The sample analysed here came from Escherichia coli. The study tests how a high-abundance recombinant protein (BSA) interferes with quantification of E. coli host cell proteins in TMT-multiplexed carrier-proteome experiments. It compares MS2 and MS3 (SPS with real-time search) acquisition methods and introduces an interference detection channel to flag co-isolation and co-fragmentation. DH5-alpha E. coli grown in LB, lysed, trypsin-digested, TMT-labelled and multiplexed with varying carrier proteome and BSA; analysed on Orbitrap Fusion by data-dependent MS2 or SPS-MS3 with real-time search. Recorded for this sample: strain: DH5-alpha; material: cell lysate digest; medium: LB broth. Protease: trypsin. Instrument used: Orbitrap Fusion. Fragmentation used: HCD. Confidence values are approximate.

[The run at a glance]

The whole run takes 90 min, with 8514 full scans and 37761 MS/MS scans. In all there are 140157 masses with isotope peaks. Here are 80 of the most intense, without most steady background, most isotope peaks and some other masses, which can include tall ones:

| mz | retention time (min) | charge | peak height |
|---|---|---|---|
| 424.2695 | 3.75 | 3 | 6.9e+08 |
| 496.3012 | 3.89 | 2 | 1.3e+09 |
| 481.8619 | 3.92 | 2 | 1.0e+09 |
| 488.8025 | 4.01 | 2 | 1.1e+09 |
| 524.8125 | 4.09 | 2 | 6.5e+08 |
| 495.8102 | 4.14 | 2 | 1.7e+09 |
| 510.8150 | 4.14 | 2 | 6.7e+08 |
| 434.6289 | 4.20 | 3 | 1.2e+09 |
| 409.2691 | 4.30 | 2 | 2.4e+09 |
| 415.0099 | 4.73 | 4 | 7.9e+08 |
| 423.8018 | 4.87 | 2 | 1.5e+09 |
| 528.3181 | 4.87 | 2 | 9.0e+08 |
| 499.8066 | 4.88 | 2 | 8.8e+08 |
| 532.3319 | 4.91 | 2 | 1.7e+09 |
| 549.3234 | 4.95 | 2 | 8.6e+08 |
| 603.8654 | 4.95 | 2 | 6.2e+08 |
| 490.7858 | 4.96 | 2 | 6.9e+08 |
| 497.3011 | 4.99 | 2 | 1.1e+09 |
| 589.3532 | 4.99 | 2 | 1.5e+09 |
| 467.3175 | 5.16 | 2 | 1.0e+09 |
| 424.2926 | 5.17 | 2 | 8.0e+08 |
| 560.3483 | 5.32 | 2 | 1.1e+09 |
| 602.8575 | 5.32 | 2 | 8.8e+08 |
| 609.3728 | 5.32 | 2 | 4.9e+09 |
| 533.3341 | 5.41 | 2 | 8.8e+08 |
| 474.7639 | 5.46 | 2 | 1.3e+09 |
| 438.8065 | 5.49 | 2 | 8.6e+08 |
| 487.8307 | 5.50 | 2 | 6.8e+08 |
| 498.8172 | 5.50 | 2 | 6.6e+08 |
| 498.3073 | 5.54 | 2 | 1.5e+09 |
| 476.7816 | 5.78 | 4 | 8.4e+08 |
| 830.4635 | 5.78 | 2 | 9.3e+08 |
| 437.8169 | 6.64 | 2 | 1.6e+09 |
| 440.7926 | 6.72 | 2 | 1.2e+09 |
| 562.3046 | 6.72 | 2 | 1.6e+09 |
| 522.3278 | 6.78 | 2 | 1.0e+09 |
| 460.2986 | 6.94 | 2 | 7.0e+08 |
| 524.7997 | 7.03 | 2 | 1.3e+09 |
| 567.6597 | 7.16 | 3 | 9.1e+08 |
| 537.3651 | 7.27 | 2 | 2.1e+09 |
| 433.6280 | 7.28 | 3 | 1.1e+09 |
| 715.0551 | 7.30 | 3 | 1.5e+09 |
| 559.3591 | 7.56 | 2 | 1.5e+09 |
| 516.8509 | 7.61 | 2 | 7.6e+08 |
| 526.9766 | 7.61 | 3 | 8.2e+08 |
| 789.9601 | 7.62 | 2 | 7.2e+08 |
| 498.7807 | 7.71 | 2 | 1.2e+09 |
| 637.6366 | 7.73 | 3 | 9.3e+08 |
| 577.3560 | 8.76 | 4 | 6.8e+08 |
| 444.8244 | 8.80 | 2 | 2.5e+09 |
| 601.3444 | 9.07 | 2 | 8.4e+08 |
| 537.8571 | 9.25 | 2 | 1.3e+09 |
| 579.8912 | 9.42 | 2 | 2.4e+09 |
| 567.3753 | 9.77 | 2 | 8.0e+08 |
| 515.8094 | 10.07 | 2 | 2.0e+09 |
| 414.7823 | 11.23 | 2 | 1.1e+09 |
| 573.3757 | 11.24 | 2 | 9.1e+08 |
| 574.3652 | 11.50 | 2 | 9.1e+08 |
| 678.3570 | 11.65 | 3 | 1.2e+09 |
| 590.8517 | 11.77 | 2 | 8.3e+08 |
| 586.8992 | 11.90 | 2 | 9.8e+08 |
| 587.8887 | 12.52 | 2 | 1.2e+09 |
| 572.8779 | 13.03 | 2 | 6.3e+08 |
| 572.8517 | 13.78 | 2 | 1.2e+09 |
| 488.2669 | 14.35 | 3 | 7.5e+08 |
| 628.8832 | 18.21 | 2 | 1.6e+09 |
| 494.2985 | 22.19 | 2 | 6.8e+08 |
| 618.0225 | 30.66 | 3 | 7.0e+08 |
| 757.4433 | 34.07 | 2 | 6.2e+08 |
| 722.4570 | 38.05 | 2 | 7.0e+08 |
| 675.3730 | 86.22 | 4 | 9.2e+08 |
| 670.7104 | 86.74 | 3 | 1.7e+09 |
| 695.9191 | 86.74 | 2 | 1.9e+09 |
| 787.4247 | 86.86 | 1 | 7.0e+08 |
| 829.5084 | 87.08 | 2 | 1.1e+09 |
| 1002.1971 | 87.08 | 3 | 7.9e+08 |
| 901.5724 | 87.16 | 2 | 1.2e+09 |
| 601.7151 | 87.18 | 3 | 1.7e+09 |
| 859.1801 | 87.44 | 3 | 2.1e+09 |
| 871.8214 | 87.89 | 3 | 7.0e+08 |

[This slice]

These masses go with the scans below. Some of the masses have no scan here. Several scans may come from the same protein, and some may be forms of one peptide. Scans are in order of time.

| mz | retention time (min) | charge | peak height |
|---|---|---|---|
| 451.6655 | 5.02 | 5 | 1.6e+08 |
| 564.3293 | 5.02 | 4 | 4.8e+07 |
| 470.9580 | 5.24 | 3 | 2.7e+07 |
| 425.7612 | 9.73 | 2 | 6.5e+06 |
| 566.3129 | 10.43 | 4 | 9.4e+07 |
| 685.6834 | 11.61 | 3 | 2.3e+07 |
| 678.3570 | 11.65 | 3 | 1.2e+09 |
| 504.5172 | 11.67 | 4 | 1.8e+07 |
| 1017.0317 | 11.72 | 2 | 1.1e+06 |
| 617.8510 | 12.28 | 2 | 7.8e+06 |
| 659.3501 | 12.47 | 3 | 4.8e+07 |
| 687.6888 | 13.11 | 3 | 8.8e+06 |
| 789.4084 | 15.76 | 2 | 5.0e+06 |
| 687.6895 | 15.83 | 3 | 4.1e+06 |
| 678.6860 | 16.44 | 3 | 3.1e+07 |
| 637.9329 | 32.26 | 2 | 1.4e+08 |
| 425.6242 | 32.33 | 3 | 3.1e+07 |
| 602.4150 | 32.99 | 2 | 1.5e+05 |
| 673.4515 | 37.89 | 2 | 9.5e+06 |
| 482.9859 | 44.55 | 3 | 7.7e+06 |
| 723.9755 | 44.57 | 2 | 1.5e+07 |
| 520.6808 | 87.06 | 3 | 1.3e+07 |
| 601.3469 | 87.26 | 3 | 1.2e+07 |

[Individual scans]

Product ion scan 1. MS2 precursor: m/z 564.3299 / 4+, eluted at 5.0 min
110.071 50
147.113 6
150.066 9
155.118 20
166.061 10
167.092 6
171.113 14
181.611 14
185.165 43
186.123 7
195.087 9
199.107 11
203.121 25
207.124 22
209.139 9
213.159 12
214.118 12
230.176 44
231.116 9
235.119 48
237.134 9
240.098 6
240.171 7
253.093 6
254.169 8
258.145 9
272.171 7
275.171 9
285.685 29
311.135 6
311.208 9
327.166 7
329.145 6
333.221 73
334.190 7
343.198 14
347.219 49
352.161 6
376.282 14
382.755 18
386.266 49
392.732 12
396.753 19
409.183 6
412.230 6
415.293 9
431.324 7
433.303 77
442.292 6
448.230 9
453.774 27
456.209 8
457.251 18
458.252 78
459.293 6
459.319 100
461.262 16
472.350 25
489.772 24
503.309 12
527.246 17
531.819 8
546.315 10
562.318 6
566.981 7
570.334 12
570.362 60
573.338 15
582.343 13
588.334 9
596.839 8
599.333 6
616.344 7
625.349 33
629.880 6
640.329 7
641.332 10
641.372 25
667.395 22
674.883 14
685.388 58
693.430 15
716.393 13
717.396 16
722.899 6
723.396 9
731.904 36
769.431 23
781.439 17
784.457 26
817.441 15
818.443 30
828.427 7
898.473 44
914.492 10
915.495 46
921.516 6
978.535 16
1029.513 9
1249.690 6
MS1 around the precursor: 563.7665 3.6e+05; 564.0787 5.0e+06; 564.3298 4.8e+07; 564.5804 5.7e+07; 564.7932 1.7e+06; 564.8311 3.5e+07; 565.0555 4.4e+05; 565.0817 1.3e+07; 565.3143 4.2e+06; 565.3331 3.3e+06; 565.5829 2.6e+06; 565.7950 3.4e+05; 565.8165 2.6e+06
Shortlist:
1) TK[+229.1629]PHVNVGTIGHVDHGK[+229.1629]: very strong, 99%
Annotation: {"110.071": "imm. H", "167.092": "GH-CO internal", "171.113": "IG internal", "186.123": "VN-CO internal", "195.087": "GH internal", "207.124": "PH-CO internal", "209.139": "HV-CO internal", "214.118": "VN internal", "235.119": "PH internal", "237.134": "HV internal", "253.093": "DH internal", "258.145": "VGT internal", "285.685": "y3^2", "334.190": "y4-H2O^2", "343.198": "y4^2", "347.219": "b4^2", "352.161": "HVD internal", "376.282": "y1", "392.732": "y5^2", "396.753": "b5^2", "409.183": "GHVD internal", "431.324": "a2", "433.303": "y2", "442.292": "b2-NH3", "448.230": "PHVN internal", "453.774": "b6^2", "459.319": "b2", "461.262": "y6^2", "489.772": "y7^2", "503.309": "b7^2", "531.819": "b8^2", "546.315": "y8^2", "562.318": "b14^3", "566.981": "y14^3", "570.362": "y3", "573.338": "b9-H2O^2", "582.343": "b9^2", "596.839": "y9^2", "599.333": "y15^3", "616.344": "y10-H2O^2", "625.349": "y10^2", "629.880": "b10-H2O^2", "667.395": "b11^2", "674.883": "y11^2", "685.388": "y4", "693.430": "b4", "722.899": "y12-H2O^2", "723.396": "y12-NH3^2", "731.904": "y12^2", "781.439": "y13^2", "784.457": "y5", "921.516": "y6", "978.535": "y7", "1249.690": "y10"}

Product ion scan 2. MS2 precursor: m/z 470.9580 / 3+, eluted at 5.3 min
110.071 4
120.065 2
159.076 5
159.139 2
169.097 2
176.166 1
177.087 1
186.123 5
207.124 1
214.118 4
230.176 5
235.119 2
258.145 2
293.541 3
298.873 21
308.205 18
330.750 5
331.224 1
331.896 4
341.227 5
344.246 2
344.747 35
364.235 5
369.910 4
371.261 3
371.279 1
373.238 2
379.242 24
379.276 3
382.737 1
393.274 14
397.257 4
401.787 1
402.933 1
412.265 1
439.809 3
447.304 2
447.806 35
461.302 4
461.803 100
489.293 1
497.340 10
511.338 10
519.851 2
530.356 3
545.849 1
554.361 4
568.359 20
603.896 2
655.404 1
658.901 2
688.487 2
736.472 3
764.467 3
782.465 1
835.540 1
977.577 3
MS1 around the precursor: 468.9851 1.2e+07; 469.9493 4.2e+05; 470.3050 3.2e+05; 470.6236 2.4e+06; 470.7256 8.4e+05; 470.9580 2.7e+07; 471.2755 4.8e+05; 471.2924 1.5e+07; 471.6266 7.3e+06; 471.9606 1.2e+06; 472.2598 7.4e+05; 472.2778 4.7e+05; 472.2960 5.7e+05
Shortlist:
1) [+229.1629]-TK[+229.1629]PHVNVGT: very strong, 99%
Annotation: {"110.071": "imm. H", "120.065": "y1", "159.076": "y2-H2O", "177.087": "y2", "258.145": "y3-H2O", "331.224": "b1", "344.747": "b2^2", "393.274": "b3^2", "461.803": "b4^2", "511.338": "b5^2", "568.359": "b6^2", "688.487": "b2"}

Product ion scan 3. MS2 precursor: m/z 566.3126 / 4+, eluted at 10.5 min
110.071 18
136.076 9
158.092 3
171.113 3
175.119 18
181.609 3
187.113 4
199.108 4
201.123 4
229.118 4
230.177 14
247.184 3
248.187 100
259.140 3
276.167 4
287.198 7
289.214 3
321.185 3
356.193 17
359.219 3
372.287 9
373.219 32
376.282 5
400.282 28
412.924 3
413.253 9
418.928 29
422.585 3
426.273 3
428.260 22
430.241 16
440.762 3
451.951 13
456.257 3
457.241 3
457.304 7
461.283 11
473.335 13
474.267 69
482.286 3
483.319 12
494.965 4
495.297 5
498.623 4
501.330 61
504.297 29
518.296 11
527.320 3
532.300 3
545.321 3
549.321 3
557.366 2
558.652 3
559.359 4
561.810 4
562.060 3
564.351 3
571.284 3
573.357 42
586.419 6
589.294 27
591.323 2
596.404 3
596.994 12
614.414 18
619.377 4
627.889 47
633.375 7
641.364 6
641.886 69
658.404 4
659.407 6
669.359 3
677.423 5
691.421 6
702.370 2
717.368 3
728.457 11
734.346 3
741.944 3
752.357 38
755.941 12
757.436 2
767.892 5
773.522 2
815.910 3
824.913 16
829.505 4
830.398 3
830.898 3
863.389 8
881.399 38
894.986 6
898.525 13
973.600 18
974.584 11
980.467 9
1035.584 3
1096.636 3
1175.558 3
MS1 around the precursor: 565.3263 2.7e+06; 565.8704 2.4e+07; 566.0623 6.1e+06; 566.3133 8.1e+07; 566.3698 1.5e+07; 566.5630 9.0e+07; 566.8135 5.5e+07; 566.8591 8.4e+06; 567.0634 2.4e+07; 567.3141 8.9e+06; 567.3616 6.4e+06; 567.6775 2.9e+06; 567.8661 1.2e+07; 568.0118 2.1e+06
Shortlist:
1) [+229.1629]-ARGITINTSHVEYDTPTR picked at isotope +2: moderate, 70%
2) [+229.1629]-ARGITIN[+0.9840]TSHVEYDTPTR picked at isotope +1: very weak, 20%
Annotation for the first candidate: {"110.071": "imm. H", "136.076": "imm. Y", "158.092": "y1-NH3", "175.119": "y1", "187.113": "y3^2", "259.140": "y2-NH3", "276.167": "y2", "356.193": "y3-NH3", "373.219": "y3", "428.260": "RGIT internal", "456.257": "y4-H2O", "457.241": "y4-NH3", "457.304": "b2", "474.267": "y4", "571.284": "y5-H2O", "589.294": "y5", "728.457": "b5", "734.346": "y6-H2O", "752.357": "y6", "863.389": "y7-H2O", "881.399": "y7", "980.467": "y8"}

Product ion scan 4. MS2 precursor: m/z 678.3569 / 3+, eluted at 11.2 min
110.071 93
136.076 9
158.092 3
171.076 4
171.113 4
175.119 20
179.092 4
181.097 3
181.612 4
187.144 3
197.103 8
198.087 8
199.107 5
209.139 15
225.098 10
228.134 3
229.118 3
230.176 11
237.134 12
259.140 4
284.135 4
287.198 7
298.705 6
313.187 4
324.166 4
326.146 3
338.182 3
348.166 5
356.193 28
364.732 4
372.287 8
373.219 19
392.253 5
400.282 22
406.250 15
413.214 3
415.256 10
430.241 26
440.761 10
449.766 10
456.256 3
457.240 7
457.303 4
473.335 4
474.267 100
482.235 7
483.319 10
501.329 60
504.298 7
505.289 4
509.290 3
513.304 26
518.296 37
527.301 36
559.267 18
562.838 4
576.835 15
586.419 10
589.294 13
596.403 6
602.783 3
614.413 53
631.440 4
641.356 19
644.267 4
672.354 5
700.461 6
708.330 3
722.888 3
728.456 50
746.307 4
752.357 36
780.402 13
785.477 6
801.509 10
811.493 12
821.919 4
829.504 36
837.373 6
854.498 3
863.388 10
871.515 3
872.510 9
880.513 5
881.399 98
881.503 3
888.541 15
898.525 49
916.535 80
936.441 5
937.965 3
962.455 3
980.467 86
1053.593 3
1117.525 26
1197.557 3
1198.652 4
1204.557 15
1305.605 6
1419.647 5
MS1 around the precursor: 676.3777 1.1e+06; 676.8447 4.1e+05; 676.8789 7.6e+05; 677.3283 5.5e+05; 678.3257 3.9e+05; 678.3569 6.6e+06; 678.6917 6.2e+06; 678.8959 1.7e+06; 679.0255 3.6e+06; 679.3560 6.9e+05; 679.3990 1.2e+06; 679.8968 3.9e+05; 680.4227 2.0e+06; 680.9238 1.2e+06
Shortlist:
1) [+229.1629]-GITINTSHVEYDTPTR: very strong, 99%
Annotation: {"110.071": "imm. H", "136.076": "imm. Y", "158.092": "y1-NH3", "171.113": "TP-CO internal", "175.119": "y1", "181.097": "TP-H2O internal", "197.103": "SH-CO internal", "199.107": "TP internal", "209.139": "HV-CO internal", "225.098": "SH internal", "228.134": "IN internal", "229.118": "VE internal", "237.134": "HV internal", "259.140": "y2-NH3", "324.166": "SHV internal", "326.146": "TSH internal", "356.193": "y3-NH3", "373.219": "y3", "456.256": "y4-H2O", "457.240": "y4-NH3", "473.335": "a3", "474.267": "y4", "483.319": "b3-H2O", "501.329": "b3", "518.296": "b8-H2O^2", "527.301": "b8^2", "559.267": "y9^2", "576.835": "b9^2", "589.294": "y5", "596.403": "b4-H2O", "602.783": "y10^2", "614.413": "b4", "641.356": "b10^2", "672.354": "precursor-H2O^3", "722.888": "b11^2", "728.456": "b5", "752.357": "y6", "780.402": "b12^2", "811.493": "b6-H2O", "821.919": "b13-H2O^2", "829.504": "b6", "863.388": "y7-H2O", "881.399": "y7", "888.541": "a7", "898.525": "b7-H2O", "916.535": "b7", "962.455": "y8-H2O", "980.467": "y8", "1053.593": "b8", "1117.525": "y9", "1204.557": "y10", "1305.605": "y11", "1419.647": "y12"}

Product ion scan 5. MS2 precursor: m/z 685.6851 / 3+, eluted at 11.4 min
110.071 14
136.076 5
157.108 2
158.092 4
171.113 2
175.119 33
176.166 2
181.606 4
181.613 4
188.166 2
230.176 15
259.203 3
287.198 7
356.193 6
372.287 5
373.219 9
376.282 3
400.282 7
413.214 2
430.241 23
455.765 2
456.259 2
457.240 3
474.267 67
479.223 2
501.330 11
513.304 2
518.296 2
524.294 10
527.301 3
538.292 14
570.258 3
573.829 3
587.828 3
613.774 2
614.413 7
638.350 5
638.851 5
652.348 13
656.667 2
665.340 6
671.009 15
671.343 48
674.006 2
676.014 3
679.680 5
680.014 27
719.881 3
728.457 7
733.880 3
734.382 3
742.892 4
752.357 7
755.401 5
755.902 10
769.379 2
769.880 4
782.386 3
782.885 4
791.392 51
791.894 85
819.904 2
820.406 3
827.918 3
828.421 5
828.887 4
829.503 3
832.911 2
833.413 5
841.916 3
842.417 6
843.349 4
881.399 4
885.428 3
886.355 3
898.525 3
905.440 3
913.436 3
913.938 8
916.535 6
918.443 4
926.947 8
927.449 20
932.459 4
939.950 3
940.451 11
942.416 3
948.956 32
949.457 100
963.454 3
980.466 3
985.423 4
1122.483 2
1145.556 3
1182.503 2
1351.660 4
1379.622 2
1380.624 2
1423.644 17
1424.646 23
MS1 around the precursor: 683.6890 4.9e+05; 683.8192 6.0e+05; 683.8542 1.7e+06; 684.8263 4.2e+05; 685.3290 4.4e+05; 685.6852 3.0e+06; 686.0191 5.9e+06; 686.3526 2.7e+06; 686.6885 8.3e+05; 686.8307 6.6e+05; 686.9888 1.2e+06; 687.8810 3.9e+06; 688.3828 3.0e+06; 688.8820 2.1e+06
Shortlist: no peptide assigned

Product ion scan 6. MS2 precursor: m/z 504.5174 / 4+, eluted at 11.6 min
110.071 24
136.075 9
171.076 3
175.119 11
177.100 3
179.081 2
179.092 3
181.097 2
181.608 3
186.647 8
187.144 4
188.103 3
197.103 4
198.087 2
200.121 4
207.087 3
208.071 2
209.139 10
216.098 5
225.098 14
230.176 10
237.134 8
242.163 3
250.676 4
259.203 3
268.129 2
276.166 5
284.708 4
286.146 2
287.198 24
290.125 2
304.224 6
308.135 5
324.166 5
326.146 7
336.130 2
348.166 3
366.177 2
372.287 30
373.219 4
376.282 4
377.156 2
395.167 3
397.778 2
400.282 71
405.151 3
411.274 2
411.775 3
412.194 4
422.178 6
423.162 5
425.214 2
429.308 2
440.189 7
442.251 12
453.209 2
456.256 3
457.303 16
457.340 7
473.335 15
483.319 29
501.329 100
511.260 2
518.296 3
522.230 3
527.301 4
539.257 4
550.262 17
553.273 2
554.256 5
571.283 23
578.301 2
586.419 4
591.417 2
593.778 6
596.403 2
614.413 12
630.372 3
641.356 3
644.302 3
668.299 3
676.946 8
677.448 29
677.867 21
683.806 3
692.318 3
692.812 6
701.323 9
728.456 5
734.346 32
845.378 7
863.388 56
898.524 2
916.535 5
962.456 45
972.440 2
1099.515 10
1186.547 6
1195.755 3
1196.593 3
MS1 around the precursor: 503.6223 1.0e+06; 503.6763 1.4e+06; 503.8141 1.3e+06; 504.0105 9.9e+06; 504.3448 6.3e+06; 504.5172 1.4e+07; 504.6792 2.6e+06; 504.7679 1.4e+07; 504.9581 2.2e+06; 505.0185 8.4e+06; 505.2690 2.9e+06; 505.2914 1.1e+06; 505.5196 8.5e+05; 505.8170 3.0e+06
Compared with scan 4, the neutral mass is about 18.01 Da lighter. Recurring here: that scan's b4, b5, b7, b8^2, b10^2, y1 and y3. Moved by the same mass: that scan's y4 to 456.256, y5 to 571.283, y6 to 734.346, y7 to 863.388, y8 to 962.456.
Shortlist:
1) [+229.1629]-GITINTSHVEYDT[-18.0106]PTR: moderate, 70%
2) [+229.1629]-GITINTSHVEYD[-18.0106]TPTR: very weak, 15%
Annotation for the first candidate: {"110.071": "imm. H", "136.075": "imm. Y", "175.119": "y1", "181.097": "T[-18.0106]P internal", "188.103": "NT-CO internal", "197.103": "SH-CO internal", "198.087": "NT-H2O internal", "207.087": "SH-H2O internal", "209.139": "HV-CO internal", "216.098": "NT internal", "225.098": "SH internal", "237.134": "HV internal", "276.166": "y2", "286.146": "y5^2", "308.135": "TSH-H2O internal", "324.166": "SHV internal", "326.146": "TSH internal", "348.166": "HVE-H2O internal", "366.177": "HVE internal", "373.219": "y3", "425.214": "TSHV internal", "440.189": "NTSH internal", "453.209": "SHVE internal", "456.256": "y4", "518.296": "b8-H2O^2", "527.301": "b8^2", "539.257": "y14^3", "550.262": "y9^2", "553.273": "y5-H2O", "554.256": "y5-NH3", "571.283": "y5", "593.778": "y10^2", "614.413": "b4", "641.356": "b10^2", "644.302": "y11^2", "692.318": "y12-H2O^2", "692.812": "y12-NH3^2", "701.323": "y12^2", "728.456": "b5", "734.346": "y6", "845.378": "y7-H2O", "863.388": "y7", "898.524": "b7-H2O", "916.535": "b7", "962.456": "y8", "1099.515": "y9", "1186.547": "y10"}

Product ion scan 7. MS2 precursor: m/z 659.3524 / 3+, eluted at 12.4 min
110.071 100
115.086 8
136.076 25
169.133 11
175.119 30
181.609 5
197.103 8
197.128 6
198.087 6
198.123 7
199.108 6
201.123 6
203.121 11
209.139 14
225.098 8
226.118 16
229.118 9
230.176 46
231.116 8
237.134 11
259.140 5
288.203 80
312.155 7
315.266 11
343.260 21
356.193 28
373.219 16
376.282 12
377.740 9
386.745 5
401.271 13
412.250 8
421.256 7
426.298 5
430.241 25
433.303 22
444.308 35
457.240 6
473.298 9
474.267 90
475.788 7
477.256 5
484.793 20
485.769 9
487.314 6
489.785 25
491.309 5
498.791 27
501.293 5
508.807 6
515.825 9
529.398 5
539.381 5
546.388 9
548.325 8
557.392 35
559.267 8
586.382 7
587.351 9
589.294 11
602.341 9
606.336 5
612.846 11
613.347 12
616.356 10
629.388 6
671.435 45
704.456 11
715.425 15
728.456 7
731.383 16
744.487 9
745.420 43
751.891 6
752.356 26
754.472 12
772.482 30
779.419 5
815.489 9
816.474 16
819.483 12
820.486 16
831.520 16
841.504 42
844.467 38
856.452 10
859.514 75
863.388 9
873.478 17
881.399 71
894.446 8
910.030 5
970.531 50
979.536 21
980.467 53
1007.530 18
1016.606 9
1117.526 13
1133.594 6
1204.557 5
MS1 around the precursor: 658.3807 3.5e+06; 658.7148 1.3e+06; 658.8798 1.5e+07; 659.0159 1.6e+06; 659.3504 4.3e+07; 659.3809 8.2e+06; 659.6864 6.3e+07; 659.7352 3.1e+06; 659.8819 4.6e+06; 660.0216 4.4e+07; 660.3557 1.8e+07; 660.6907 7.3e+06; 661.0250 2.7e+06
Relative to scan 4, this peptide measures about 57.01 Da lighter. Recurring here: that scan's y4, y5, y6, y7, y8, y9, y9^2 and y10. Shifted by that mass: scan 4's b3 to 444.308 (b2 here), b4 to 557.392 (b3 here), b5 to 671.435 (b4 here), b6 to 772.482 (b5 here), b7 to 859.514 (b6 here).
Shortlist:
1) [+229.1629]-ITINTSHVEYDTPTR: very strong, 99%
Annotation: {"110.071": "imm. H", "136.076": "imm. Y", "175.119": "y1", "197.103": "SH-CO internal", "199.108": "TP internal", "201.123": "VE-CO internal", "209.139": "HV-CO internal", "225.098": "SH internal", "229.118": "VE internal", "237.134": "HV internal", "259.140": "y2-NH3", "315.266": "a1", "343.260": "b1", "356.193": "y3-NH3", "373.219": "y3", "426.298": "b2-H2O", "444.308": "b2", "457.240": "y4-NH3", "474.267": "y4", "489.785": "b7-H2O^2", "498.791": "b7^2", "529.398": "a3", "539.381": "b3-H2O", "548.325": "b8^2", "557.392": "b3", "559.267": "y9^2", "589.294": "y5", "612.846": "b9^2", "613.347": "b9^2 isotope", "671.435": "b4", "744.487": "a5", "751.891": "b11^2", "752.356": "y6", "754.472": "b5-H2O", "772.482": "b5", "831.520": "a6", "841.504": "b6-H2O", "859.514": "b6", "863.388": "y7-H2O", "881.399": "y7", "979.536": "b7-NH3", "980.467": "y8", "1117.526": "y9", "1204.557": "y10"}

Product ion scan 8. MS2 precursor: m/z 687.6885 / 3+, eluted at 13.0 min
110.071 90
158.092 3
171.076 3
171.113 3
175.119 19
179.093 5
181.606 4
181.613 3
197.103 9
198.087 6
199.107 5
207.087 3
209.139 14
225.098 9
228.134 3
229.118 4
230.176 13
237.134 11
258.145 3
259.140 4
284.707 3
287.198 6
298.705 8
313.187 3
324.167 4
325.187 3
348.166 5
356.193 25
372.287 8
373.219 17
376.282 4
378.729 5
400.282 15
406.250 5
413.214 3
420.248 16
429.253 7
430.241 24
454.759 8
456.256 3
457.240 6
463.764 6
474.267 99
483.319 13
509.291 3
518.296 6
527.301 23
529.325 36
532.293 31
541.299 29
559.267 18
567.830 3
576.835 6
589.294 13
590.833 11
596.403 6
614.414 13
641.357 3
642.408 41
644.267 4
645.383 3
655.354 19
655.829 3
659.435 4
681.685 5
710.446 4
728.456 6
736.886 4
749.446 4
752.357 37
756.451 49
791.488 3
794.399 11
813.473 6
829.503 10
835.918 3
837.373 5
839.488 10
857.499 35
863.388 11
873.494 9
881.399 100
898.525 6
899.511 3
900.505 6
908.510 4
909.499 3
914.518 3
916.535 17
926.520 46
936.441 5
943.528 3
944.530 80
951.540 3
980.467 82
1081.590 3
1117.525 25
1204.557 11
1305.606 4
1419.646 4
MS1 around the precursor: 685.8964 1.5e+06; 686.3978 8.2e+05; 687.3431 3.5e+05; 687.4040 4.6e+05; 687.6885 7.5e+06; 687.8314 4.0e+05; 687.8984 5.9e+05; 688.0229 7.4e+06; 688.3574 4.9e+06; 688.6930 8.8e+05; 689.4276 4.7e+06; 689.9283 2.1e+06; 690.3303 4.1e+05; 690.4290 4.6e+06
Against scan 4, the neutral mass is about 27.99 Da heavier. Shared peaks include that scan's y6, y7, y8, y9, y9^2, y10, y11 and y12. Moved by the same mass: that scan's b3 to 529.325, b4 to 642.408, b5 to 756.451, b6 to 857.499, b7 to 944.530.
Shortlist:
1) [+229.1629]-GIT[+27.9949]INTSHVEYDTPTR: strong, 90%
Annotation: {"110.071": "imm. H", "158.092": "y1-NH3", "171.113": "TP-CO internal", "175.119": "y1", "197.103": "SH-CO internal", "199.107": "TP internal", "207.087": "SH-H2O internal", "209.139": "HV-CO internal", "225.098": "SH internal", "228.134": "IN internal", "229.118": "VE internal", "237.134": "HV internal", "259.140": "y2-NH3", "324.167": "SHV internal", "356.193": "y3-NH3", "372.287": "a2", "373.219": "y3", "400.282": "b2", "456.256": "y4-H2O", "457.240": "y4-NH3", "474.267": "y4", "529.325": "b3", "532.293": "b8-H2O^2", "541.299": "b8^2", "559.267": "y9^2", "589.294": "y5", "590.833": "b9^2", "642.408": "b4", "655.354": "b10^2", "681.685": "precursor-H2O^3", "728.456": "a5", "736.886": "b11^2", "752.357": "y6", "756.451": "b5", "794.399": "b12^2", "829.503": "a6", "835.918": "b13-H2O^2", "839.488": "b6-H2O", "857.499": "b6", "863.388": "y7-H2O", "881.399": "y7", "916.535": "a7", "926.520": "b7-H2O", "944.530": "b7", "980.467": "y8", "1081.590": "b8", "1117.525": "y9", "1204.557": "y10", "1305.606": "y11", "1419.646": "y12"}

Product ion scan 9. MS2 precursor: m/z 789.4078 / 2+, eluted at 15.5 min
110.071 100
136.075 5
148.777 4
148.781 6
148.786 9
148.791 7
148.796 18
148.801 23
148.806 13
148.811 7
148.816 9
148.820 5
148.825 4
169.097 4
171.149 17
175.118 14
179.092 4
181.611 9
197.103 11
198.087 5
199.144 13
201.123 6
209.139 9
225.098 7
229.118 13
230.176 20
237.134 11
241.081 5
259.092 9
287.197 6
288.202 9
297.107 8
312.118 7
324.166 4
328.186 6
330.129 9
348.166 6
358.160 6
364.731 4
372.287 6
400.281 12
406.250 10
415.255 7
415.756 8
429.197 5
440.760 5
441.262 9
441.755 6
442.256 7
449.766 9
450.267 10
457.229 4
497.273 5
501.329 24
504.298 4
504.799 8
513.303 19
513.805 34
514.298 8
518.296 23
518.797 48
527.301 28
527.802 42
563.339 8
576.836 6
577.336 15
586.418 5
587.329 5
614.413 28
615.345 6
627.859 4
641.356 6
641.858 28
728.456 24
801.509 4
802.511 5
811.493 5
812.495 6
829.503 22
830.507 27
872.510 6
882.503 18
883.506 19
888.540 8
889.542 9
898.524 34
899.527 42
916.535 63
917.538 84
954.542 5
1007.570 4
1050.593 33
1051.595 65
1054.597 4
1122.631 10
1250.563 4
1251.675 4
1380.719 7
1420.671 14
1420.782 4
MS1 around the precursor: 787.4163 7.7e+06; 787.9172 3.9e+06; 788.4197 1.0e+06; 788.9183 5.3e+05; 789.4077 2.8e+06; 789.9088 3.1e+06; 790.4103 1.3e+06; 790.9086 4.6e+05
Relative to scan 4, the neutral mass is about 455.25 Da lighter. Recurring here: that scan's b3, b4, b5, b6, b7, b8^2, b9^2 and b10^2. Moved by the same mass: that scan's y6 to 297.107 (y2 here).
Shortlist:
1) [+229.1629]-GITINTSHVEYD: very strong, 99%
Annotation: {"110.071": "imm. H", "136.075": "imm. Y", "287.197": "b1", "297.107": "y2", "324.166": "SHV internal", "372.287": "a2", "400.281": "b2", "501.329": "b3", "518.296": "b8-H2O^2", "527.301": "b8^2", "576.836": "b9^2", "586.418": "a4", "614.413": "b4", "641.356": "b10^2", "728.456": "b5", "801.509": "a6", "811.493": "b6-H2O", "812.495": "b6-H2O isotope", "829.503": "b6", "888.540": "a7", "898.524": "b7-H2O", "916.535": "b7"}

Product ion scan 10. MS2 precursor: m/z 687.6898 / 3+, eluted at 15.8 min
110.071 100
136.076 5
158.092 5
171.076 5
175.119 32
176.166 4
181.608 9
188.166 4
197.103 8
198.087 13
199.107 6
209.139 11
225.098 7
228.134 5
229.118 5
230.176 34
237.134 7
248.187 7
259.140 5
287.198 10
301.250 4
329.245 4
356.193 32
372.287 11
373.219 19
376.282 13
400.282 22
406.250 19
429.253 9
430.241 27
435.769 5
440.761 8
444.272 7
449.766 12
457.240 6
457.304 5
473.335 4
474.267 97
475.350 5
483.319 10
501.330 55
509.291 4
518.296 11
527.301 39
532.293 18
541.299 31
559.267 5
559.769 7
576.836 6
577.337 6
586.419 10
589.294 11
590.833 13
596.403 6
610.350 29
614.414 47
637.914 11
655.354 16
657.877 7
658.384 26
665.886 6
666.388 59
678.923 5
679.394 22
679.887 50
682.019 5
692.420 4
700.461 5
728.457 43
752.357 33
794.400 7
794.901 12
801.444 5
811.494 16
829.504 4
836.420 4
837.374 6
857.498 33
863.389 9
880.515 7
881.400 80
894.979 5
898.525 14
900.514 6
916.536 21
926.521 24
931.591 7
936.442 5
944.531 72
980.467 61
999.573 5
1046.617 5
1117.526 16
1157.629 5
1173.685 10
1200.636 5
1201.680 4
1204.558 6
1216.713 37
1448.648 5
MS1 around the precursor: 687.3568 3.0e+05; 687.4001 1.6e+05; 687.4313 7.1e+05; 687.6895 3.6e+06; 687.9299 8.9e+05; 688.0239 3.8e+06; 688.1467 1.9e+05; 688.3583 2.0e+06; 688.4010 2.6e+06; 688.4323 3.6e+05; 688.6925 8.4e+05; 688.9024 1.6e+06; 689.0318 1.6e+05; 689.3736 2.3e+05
The same precursor as scan 8, but 3 min later. A modification may sit on another residue here, which would move the fragments between the two sites. Recurring here: that scan's y4, y5, y6, y7, y8, y9, y9^2 and y10.
Shortlist:
1) [+229.1629]-GITINT[+27.9949]SHVEYDTPTR: strong, 85%
Annotation: {"110.071": "imm. H", "136.076": "imm. Y", "158.092": "y1-NH3", "175.119": "y1", "197.103": "SH-CO internal", "199.107": "TP internal", "209.139": "HV-CO internal", "225.098": "SH internal", "228.134": "IN internal", "229.118": "VE internal", "237.134": "HV internal", "259.140": "y2-NH3", "356.193": "y3-NH3", "372.287": "a2", "373.219": "y3", "400.282": "b2", "457.240": "y4-NH3", "473.335": "a3", "474.267": "y4", "483.319": "b3-H2O", "501.330": "b3", "532.293": "b8-H2O^2", "541.299": "b8^2", "559.267": "y9^2", "589.294": "y5", "590.833": "b9^2", "596.403": "b4-H2O", "614.414": "b4", "655.354": "b10^2", "682.019": "precursor-NH3^3", "700.461": "a5", "728.457": "b5", "752.357": "y6", "794.400": "b12^2", "794.901": "b12^2 isotope", "829.504": "a6", "836.420": "b13-NH3^2", "857.498": "b6", "863.389": "y7-H2O", "881.400": "y7", "916.536": "a7", "926.521": "b7-H2O", "944.531": "b7", "980.467": "y8", "1117.526": "y9", "1204.558": "y10"}

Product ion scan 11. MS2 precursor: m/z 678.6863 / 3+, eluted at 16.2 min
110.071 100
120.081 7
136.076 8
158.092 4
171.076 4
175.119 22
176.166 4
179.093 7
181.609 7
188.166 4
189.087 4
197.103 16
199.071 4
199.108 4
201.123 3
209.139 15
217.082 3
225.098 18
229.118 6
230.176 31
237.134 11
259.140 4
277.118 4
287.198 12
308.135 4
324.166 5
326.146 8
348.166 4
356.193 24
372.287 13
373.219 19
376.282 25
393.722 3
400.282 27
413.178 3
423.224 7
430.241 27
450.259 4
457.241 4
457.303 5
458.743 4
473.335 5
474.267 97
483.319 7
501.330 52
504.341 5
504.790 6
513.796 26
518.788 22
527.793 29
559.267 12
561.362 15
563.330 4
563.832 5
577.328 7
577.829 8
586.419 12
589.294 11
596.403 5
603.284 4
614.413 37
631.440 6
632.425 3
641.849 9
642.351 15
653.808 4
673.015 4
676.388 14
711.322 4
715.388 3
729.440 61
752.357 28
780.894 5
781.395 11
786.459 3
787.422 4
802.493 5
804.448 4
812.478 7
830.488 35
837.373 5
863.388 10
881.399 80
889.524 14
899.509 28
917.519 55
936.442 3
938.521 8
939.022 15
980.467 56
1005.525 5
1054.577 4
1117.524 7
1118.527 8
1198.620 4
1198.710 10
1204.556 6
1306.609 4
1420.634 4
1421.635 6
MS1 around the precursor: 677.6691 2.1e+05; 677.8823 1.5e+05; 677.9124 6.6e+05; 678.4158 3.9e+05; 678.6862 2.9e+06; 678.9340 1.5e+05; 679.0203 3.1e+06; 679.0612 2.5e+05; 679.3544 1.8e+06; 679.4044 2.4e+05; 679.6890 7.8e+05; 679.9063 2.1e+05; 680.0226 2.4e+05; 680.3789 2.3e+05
Relative to scan 4, this peptide measures about 0.99 Da heavier. The peaks in common include scan 4's y4, y5, y6, y7, y8, y9, y9^2 and y10. Moved by the same mass, divided by the ion's charge: scan 4's b5 to 729.440, b6 to 830.488, b7 to 917.519, b8 to 1054.577, b8^2 to 527.793.
Shortlist:
1) [+229.1629]-GITIN[+0.9840]TSHVEYDTPTR: very strong, 99%
Annotation: {"110.071": "imm. H", "136.076": "imm. Y", "158.092": "y1-NH3", "171.076": "TS-H2O internal", "175.119": "y1", "189.087": "TS internal", "197.103": "SH-CO internal", "199.071": "N[+0.9840]T-H2O internal", "199.108": "TP internal", "201.123": "IN[+0.9840]-CO internal", "209.139": "HV-CO internal", "217.082": "N[+0.9840]T internal", "225.098": "SH internal", "229.118": "IN[+0.9840] internal", "237.134": "HV internal", "259.140": "y2-NH3", "308.135": "TSH-H2O internal", "324.166": "SHV internal", "326.146": "TSH internal", "356.193": "y3-NH3", "372.287": "a2", "373.219": "y3", "400.282": "b2", "457.241": "y4-NH3", "473.335": "a3", "474.267": "y4", "483.319": "b3-H2O", "501.330": "b3", "518.788": "b8-H2O^2", "527.793": "b8^2", "559.267": "y9^2", "577.328": "b9^2", "577.829": "b9^2 isotope", "589.294": "y5", "596.403": "b4-H2O", "614.413": "b4", "641.849": "b10^2", "673.015": "precursor-NH3^3", "729.440": "b5", "752.357": "y6", "780.894": "b12^2", "802.493": "a6", "812.478": "b6-H2O", "830.488": "b6", "863.388": "y7-H2O", "881.399": "y7", "889.524": "a7", "899.509": "b7-H2O", "917.519": "b7", "980.467": "y8", "1054.577": "b8", "1117.524": "y9", "1118.527": "y9 isotope", "1204.556": "y10", "1420.634": "y12", "1421.635": "y12 isotope"}

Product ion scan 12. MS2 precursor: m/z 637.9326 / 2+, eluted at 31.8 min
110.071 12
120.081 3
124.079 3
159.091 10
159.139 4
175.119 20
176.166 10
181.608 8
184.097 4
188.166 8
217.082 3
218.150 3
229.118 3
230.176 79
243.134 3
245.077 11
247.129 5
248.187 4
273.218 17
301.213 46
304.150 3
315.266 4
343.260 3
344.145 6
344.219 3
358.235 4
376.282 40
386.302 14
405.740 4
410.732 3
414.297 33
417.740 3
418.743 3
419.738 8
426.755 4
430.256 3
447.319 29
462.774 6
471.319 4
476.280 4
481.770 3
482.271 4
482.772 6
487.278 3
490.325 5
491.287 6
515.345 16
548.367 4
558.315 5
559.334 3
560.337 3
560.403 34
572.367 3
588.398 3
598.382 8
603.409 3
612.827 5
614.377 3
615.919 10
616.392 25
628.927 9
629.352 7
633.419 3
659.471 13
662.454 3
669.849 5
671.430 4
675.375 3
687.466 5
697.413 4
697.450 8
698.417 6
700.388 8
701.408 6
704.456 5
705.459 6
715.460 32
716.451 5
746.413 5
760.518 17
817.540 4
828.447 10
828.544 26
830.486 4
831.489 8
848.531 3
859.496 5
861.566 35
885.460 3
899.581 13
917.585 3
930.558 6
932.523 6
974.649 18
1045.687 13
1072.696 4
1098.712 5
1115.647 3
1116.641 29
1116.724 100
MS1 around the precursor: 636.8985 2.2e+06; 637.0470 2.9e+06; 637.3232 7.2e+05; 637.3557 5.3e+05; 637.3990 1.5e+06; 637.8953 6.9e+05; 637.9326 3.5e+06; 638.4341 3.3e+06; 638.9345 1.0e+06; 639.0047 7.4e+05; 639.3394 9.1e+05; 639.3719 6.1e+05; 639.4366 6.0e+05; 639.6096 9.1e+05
Shortlist:
1) [+229.1629]-AITTVLAK[+229.1629]: very strong, 99%
Annotation: {"273.218": "a1", "301.213": "b1", "376.282": "y1", "386.302": "a2", "414.297": "b2", "447.319": "y2", "515.345": "b3", "560.403": "y3", "588.398": "a4", "598.382": "b4-H2O", "616.392": "b4", "628.927": "precursor-H2O^2", "659.471": "y4", "687.466": "a5", "697.450": "b5-H2O", "715.460": "b5", "760.518": "y5", "828.544": "b6", "861.566": "y6", "899.581": "b7", "974.649": "y7"}

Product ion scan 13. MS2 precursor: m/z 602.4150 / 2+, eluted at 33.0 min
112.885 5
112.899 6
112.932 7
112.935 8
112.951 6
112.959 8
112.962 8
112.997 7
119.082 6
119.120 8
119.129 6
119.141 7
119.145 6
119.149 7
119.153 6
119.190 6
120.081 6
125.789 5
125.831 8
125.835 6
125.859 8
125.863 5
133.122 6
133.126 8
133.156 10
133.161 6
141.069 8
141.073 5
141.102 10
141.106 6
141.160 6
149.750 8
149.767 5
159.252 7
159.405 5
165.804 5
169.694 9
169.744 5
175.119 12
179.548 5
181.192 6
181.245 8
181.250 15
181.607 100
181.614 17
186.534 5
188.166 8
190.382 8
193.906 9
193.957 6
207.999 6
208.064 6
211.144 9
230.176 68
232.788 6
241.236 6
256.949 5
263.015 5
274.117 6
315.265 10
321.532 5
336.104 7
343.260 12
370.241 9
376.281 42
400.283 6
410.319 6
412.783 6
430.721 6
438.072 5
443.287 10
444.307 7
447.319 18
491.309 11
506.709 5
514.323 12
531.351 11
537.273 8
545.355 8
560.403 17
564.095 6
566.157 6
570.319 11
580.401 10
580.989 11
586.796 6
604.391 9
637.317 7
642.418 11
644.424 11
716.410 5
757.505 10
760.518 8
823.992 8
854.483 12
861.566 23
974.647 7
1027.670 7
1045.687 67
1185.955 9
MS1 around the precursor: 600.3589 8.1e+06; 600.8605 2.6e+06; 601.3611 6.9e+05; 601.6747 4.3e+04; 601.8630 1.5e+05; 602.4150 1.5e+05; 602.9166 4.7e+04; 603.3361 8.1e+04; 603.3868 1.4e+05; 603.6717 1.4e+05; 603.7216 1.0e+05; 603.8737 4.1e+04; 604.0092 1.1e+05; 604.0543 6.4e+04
Compared with scan 12, this peptide measures about 71.04 Da lighter. Recurring here: that scan's y1, y2, y3, y5 and y6. Moved by the same mass: scan 12's b2 to 343.260 (b1 here), b3 to 444.307 (b2 here), b4 to 545.355 (b3 here), b5 to 644.424 (b4 here), b6 to 757.505 (b5 here).
Shortlist:
1) [+229.1629]-ITTVLAK[+229.1629]: very strong, 99%
Annotation: {"315.265": "a1", "343.260": "b1", "376.281": "y1", "444.307": "b2", "447.319": "y2", "545.355": "b3", "560.403": "y3", "644.424": "b4", "757.505": "b5", "760.518": "y5", "861.566": "y6"}

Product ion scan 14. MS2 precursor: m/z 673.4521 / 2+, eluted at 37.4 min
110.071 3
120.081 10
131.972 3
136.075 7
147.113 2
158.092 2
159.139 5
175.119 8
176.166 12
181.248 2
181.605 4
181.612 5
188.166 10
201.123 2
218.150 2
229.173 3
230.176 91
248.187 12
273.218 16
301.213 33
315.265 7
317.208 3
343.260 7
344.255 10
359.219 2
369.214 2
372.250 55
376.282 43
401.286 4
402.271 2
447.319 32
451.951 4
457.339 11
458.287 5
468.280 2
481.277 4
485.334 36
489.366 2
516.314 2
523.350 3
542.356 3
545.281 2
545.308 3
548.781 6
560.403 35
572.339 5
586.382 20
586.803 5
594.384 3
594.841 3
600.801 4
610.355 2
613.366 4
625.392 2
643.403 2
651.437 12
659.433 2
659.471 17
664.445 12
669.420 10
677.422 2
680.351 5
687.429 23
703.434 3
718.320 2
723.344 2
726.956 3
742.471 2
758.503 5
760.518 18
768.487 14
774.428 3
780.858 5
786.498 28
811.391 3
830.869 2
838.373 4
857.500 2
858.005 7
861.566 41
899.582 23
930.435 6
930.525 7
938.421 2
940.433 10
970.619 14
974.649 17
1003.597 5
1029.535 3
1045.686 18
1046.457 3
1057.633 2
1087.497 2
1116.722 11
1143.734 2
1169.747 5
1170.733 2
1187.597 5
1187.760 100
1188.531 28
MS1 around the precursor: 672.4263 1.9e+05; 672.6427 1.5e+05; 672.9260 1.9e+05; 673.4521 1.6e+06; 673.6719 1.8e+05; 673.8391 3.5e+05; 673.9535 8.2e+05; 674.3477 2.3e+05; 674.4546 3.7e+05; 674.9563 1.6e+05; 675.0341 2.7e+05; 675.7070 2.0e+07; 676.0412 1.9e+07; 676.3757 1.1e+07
Against scan 12, the neutral mass is about 71.04 Da heavier. The peaks in common include that scan's b1, y1, y2, y3, y4, y5, y6 and y7. Moved by the same mass: that scan's b2 to 485.334 (b3 here), b3 to 586.382 (b4 here), b4 to 687.429 (b5 here), b5 to 786.498 (b6 here), b6 to 899.582 (b7 here).
Shortlist:
1) [+229.1629]-AAITTVLAK[+229.1629]: very strong, 99%
Annotation: {"201.123": "TV internal", "273.218": "a1", "301.213": "b1", "344.255": "a2", "372.250": "b2", "376.282": "y1", "447.319": "y2", "457.339": "a3", "485.334": "b3", "523.350": "y8^2", "560.403": "y3", "586.382": "b4", "659.433": "a5", "659.471": "y4", "664.445": "precursor-H2O^2", "669.420": "b5-H2O", "687.429": "b5", "758.503": "a6", "760.518": "y5", "768.487": "b6-H2O", "786.498": "b6", "861.566": "y6", "899.582": "b7", "970.619": "b8", "974.649": "y7", "1045.686": "y8"}

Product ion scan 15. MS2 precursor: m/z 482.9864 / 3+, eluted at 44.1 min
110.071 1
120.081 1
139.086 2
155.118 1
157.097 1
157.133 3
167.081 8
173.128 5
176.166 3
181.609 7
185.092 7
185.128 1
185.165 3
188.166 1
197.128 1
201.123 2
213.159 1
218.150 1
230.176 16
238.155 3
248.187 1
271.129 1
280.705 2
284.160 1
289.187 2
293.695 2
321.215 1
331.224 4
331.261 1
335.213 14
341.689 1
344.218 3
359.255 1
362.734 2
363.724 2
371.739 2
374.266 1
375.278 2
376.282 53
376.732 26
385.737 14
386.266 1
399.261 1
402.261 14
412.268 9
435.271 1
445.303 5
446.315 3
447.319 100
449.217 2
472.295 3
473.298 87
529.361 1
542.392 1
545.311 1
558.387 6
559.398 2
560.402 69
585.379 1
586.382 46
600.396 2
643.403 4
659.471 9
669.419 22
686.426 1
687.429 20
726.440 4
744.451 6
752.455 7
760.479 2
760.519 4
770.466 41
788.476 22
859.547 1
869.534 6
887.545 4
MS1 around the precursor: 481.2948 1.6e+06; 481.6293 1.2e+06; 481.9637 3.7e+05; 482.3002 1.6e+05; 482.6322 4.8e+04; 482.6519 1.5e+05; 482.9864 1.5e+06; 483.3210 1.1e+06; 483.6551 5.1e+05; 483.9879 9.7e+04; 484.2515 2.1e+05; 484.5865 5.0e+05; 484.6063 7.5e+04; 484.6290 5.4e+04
Relative to scan 14, this peptide measures about 101.05 Da heavier. Shared peaks include that scan's y1, y2, y3, y4 and y5. Shifted by that mass: that scan's b1 to 402.261 (b2 here), b2 to 473.298 (b3 here), b3 to 586.382 (b4 here), b4 to 687.429 (b5 here), b5 to 788.476 (b6 here).
Shortlist:
1) [+229.1629]-TAAITTVLAK[+229.1629]: very strong, 99%
Annotation: {"157.133": "AI-CO internal", "185.128": "AI internal", "280.705": "y3^2", "331.224": "b1", "359.255": "y1-NH3", "374.266": "a2", "376.282": "y1", "402.261": "b2", "445.303": "a3", "447.319": "y2", "473.298": "b3", "542.392": "y3-H2O", "558.387": "a4", "560.402": "y3", "586.382": "b4", "659.471": "y4", "669.419": "b5-H2O", "687.429": "b5", "760.479": "a6", "760.519": "y5", "770.466": "b6-H2O", "788.476": "b6", "869.534": "b7-H2O", "887.545": "b7"}

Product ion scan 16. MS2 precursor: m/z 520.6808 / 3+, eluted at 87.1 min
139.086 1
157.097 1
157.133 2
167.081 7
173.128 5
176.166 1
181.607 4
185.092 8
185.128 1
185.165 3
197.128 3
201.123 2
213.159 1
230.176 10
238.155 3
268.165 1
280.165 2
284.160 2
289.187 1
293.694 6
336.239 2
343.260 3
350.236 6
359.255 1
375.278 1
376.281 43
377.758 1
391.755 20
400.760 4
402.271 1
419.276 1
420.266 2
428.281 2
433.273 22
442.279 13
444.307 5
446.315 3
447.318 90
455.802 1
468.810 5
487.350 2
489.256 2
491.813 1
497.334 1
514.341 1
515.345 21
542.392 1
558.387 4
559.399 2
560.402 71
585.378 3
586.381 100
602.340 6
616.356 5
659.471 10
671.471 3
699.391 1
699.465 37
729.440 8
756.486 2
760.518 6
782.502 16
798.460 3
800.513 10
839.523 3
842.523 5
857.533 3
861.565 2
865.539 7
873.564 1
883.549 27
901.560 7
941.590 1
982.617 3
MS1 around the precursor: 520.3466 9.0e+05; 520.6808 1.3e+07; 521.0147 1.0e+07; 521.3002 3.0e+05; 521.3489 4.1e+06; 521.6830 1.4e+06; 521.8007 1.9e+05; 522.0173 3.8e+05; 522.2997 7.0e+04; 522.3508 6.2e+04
Against scan 15, the neutral mass is about 113.08 Da heavier. The peaks in common include scan 15's y1, y2, y3, y4 and y5. Shifted by that mass: that scan's b1 to 444.307 (b2 here), b2 to 515.345 (b3 here), b3 to 586.381 (b4 here), b4 to 699.465 (b5 here), b5 to 800.513 (b6 here).
Shortlist:
1) [+229.1629]-LTAAITTVLAK[+229.1629]: very strong, 99%
Annotation: {"157.133": "AI-CO internal", "185.128": "AI internal", "185.165": "VL-CO internal", "213.159": "VL internal", "343.260": "b1", "359.255": "y1-NH3", "376.281": "y1", "444.307": "b2", "447.318": "y2", "487.350": "a3", "497.334": "b3-H2O", "514.341": "y8-H2O^2", "515.345": "b3", "542.392": "y3-H2O", "558.387": "a4", "560.402": "y3", "586.381": "b4", "659.471": "y4", "671.471": "a5", "699.465": "b5", "760.518": "y5", "782.502": "b6-H2O", "800.513": "b6", "861.565": "y6", "873.564": "a7", "883.549": "b7-H2O", "901.560": "b7", "982.617": "b8-H2O"}

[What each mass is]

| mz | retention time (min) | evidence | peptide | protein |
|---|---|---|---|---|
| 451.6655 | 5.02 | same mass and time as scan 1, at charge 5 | TK[+229.1629]PHVNVGTIGHVDHGK[+229.1629] | tufA |
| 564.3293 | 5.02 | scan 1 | TK[+229.1629]PHVNVGTIGHVDHGK[+229.1629] | tufA |
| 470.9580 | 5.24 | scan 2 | [+229.1629]-TK[+229.1629]PHVNVGT | tufA |
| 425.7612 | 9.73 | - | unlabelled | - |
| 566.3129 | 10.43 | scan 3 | [+229.1629]-ARGITINTSHVEYDTPTR picked at isotope +2 (uncertain) | tufA |
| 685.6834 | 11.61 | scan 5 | unlabelled | - |
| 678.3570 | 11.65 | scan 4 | [+229.1629]-GITINTSHVEYDTPTR | tufA |
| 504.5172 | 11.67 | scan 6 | [+229.1629]-GITINTSHVEYDT[-18.0106]PTR (site uncertain) | tufA |
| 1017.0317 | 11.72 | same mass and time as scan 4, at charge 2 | [+229.1629]-GITINTSHVEYDTPTR | tufA |
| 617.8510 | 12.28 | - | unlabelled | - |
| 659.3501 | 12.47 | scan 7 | [+229.1629]-ITINTSHVEYDTPTR | tufA |
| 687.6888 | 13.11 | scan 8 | [+229.1629]-GIT[+27.9949]INTSHVEYDTPTR | tufA |
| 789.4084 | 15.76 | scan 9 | [+229.1629]-GITINTSHVEYD | tufA |
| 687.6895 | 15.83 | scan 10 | [+229.1629]-GITINT[+27.9949]SHVEYDTPTR | tufA |
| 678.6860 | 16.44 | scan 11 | [+229.1629]-GITIN[+0.9840]TSHVEYDTPTR | tufA |
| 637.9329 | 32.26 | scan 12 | [+229.1629]-AITTVLAK[+229.1629] | tufA |
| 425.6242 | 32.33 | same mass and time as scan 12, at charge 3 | [+229.1629]-AITTVLAK[+229.1629] | tufA |
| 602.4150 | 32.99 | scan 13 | [+229.1629]-ITTVLAK[+229.1629] | tufA |
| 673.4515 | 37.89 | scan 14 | [+229.1629]-AAITTVLAK[+229.1629] | tufA |
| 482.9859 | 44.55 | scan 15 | [+229.1629]-TAAITTVLAK[+229.1629] | tufA |
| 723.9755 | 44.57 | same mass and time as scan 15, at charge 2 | [+229.1629]-TAAITTVLAK[+229.1629] | tufA |
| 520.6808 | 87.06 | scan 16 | [+229.1629]-LTAAITTVLAK[+229.1629] | tufA |
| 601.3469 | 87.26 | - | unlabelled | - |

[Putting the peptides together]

- Scans 1, 2, 3, 4, 6, 7, 8, 9, 10, 11, 12, 13, 14, 15 and 16: 11 peptides of Elongation factor Tu (tufA, P0A6N3). These scans cover residues 9-25, 28-38 and 58-75 of its 394 residues.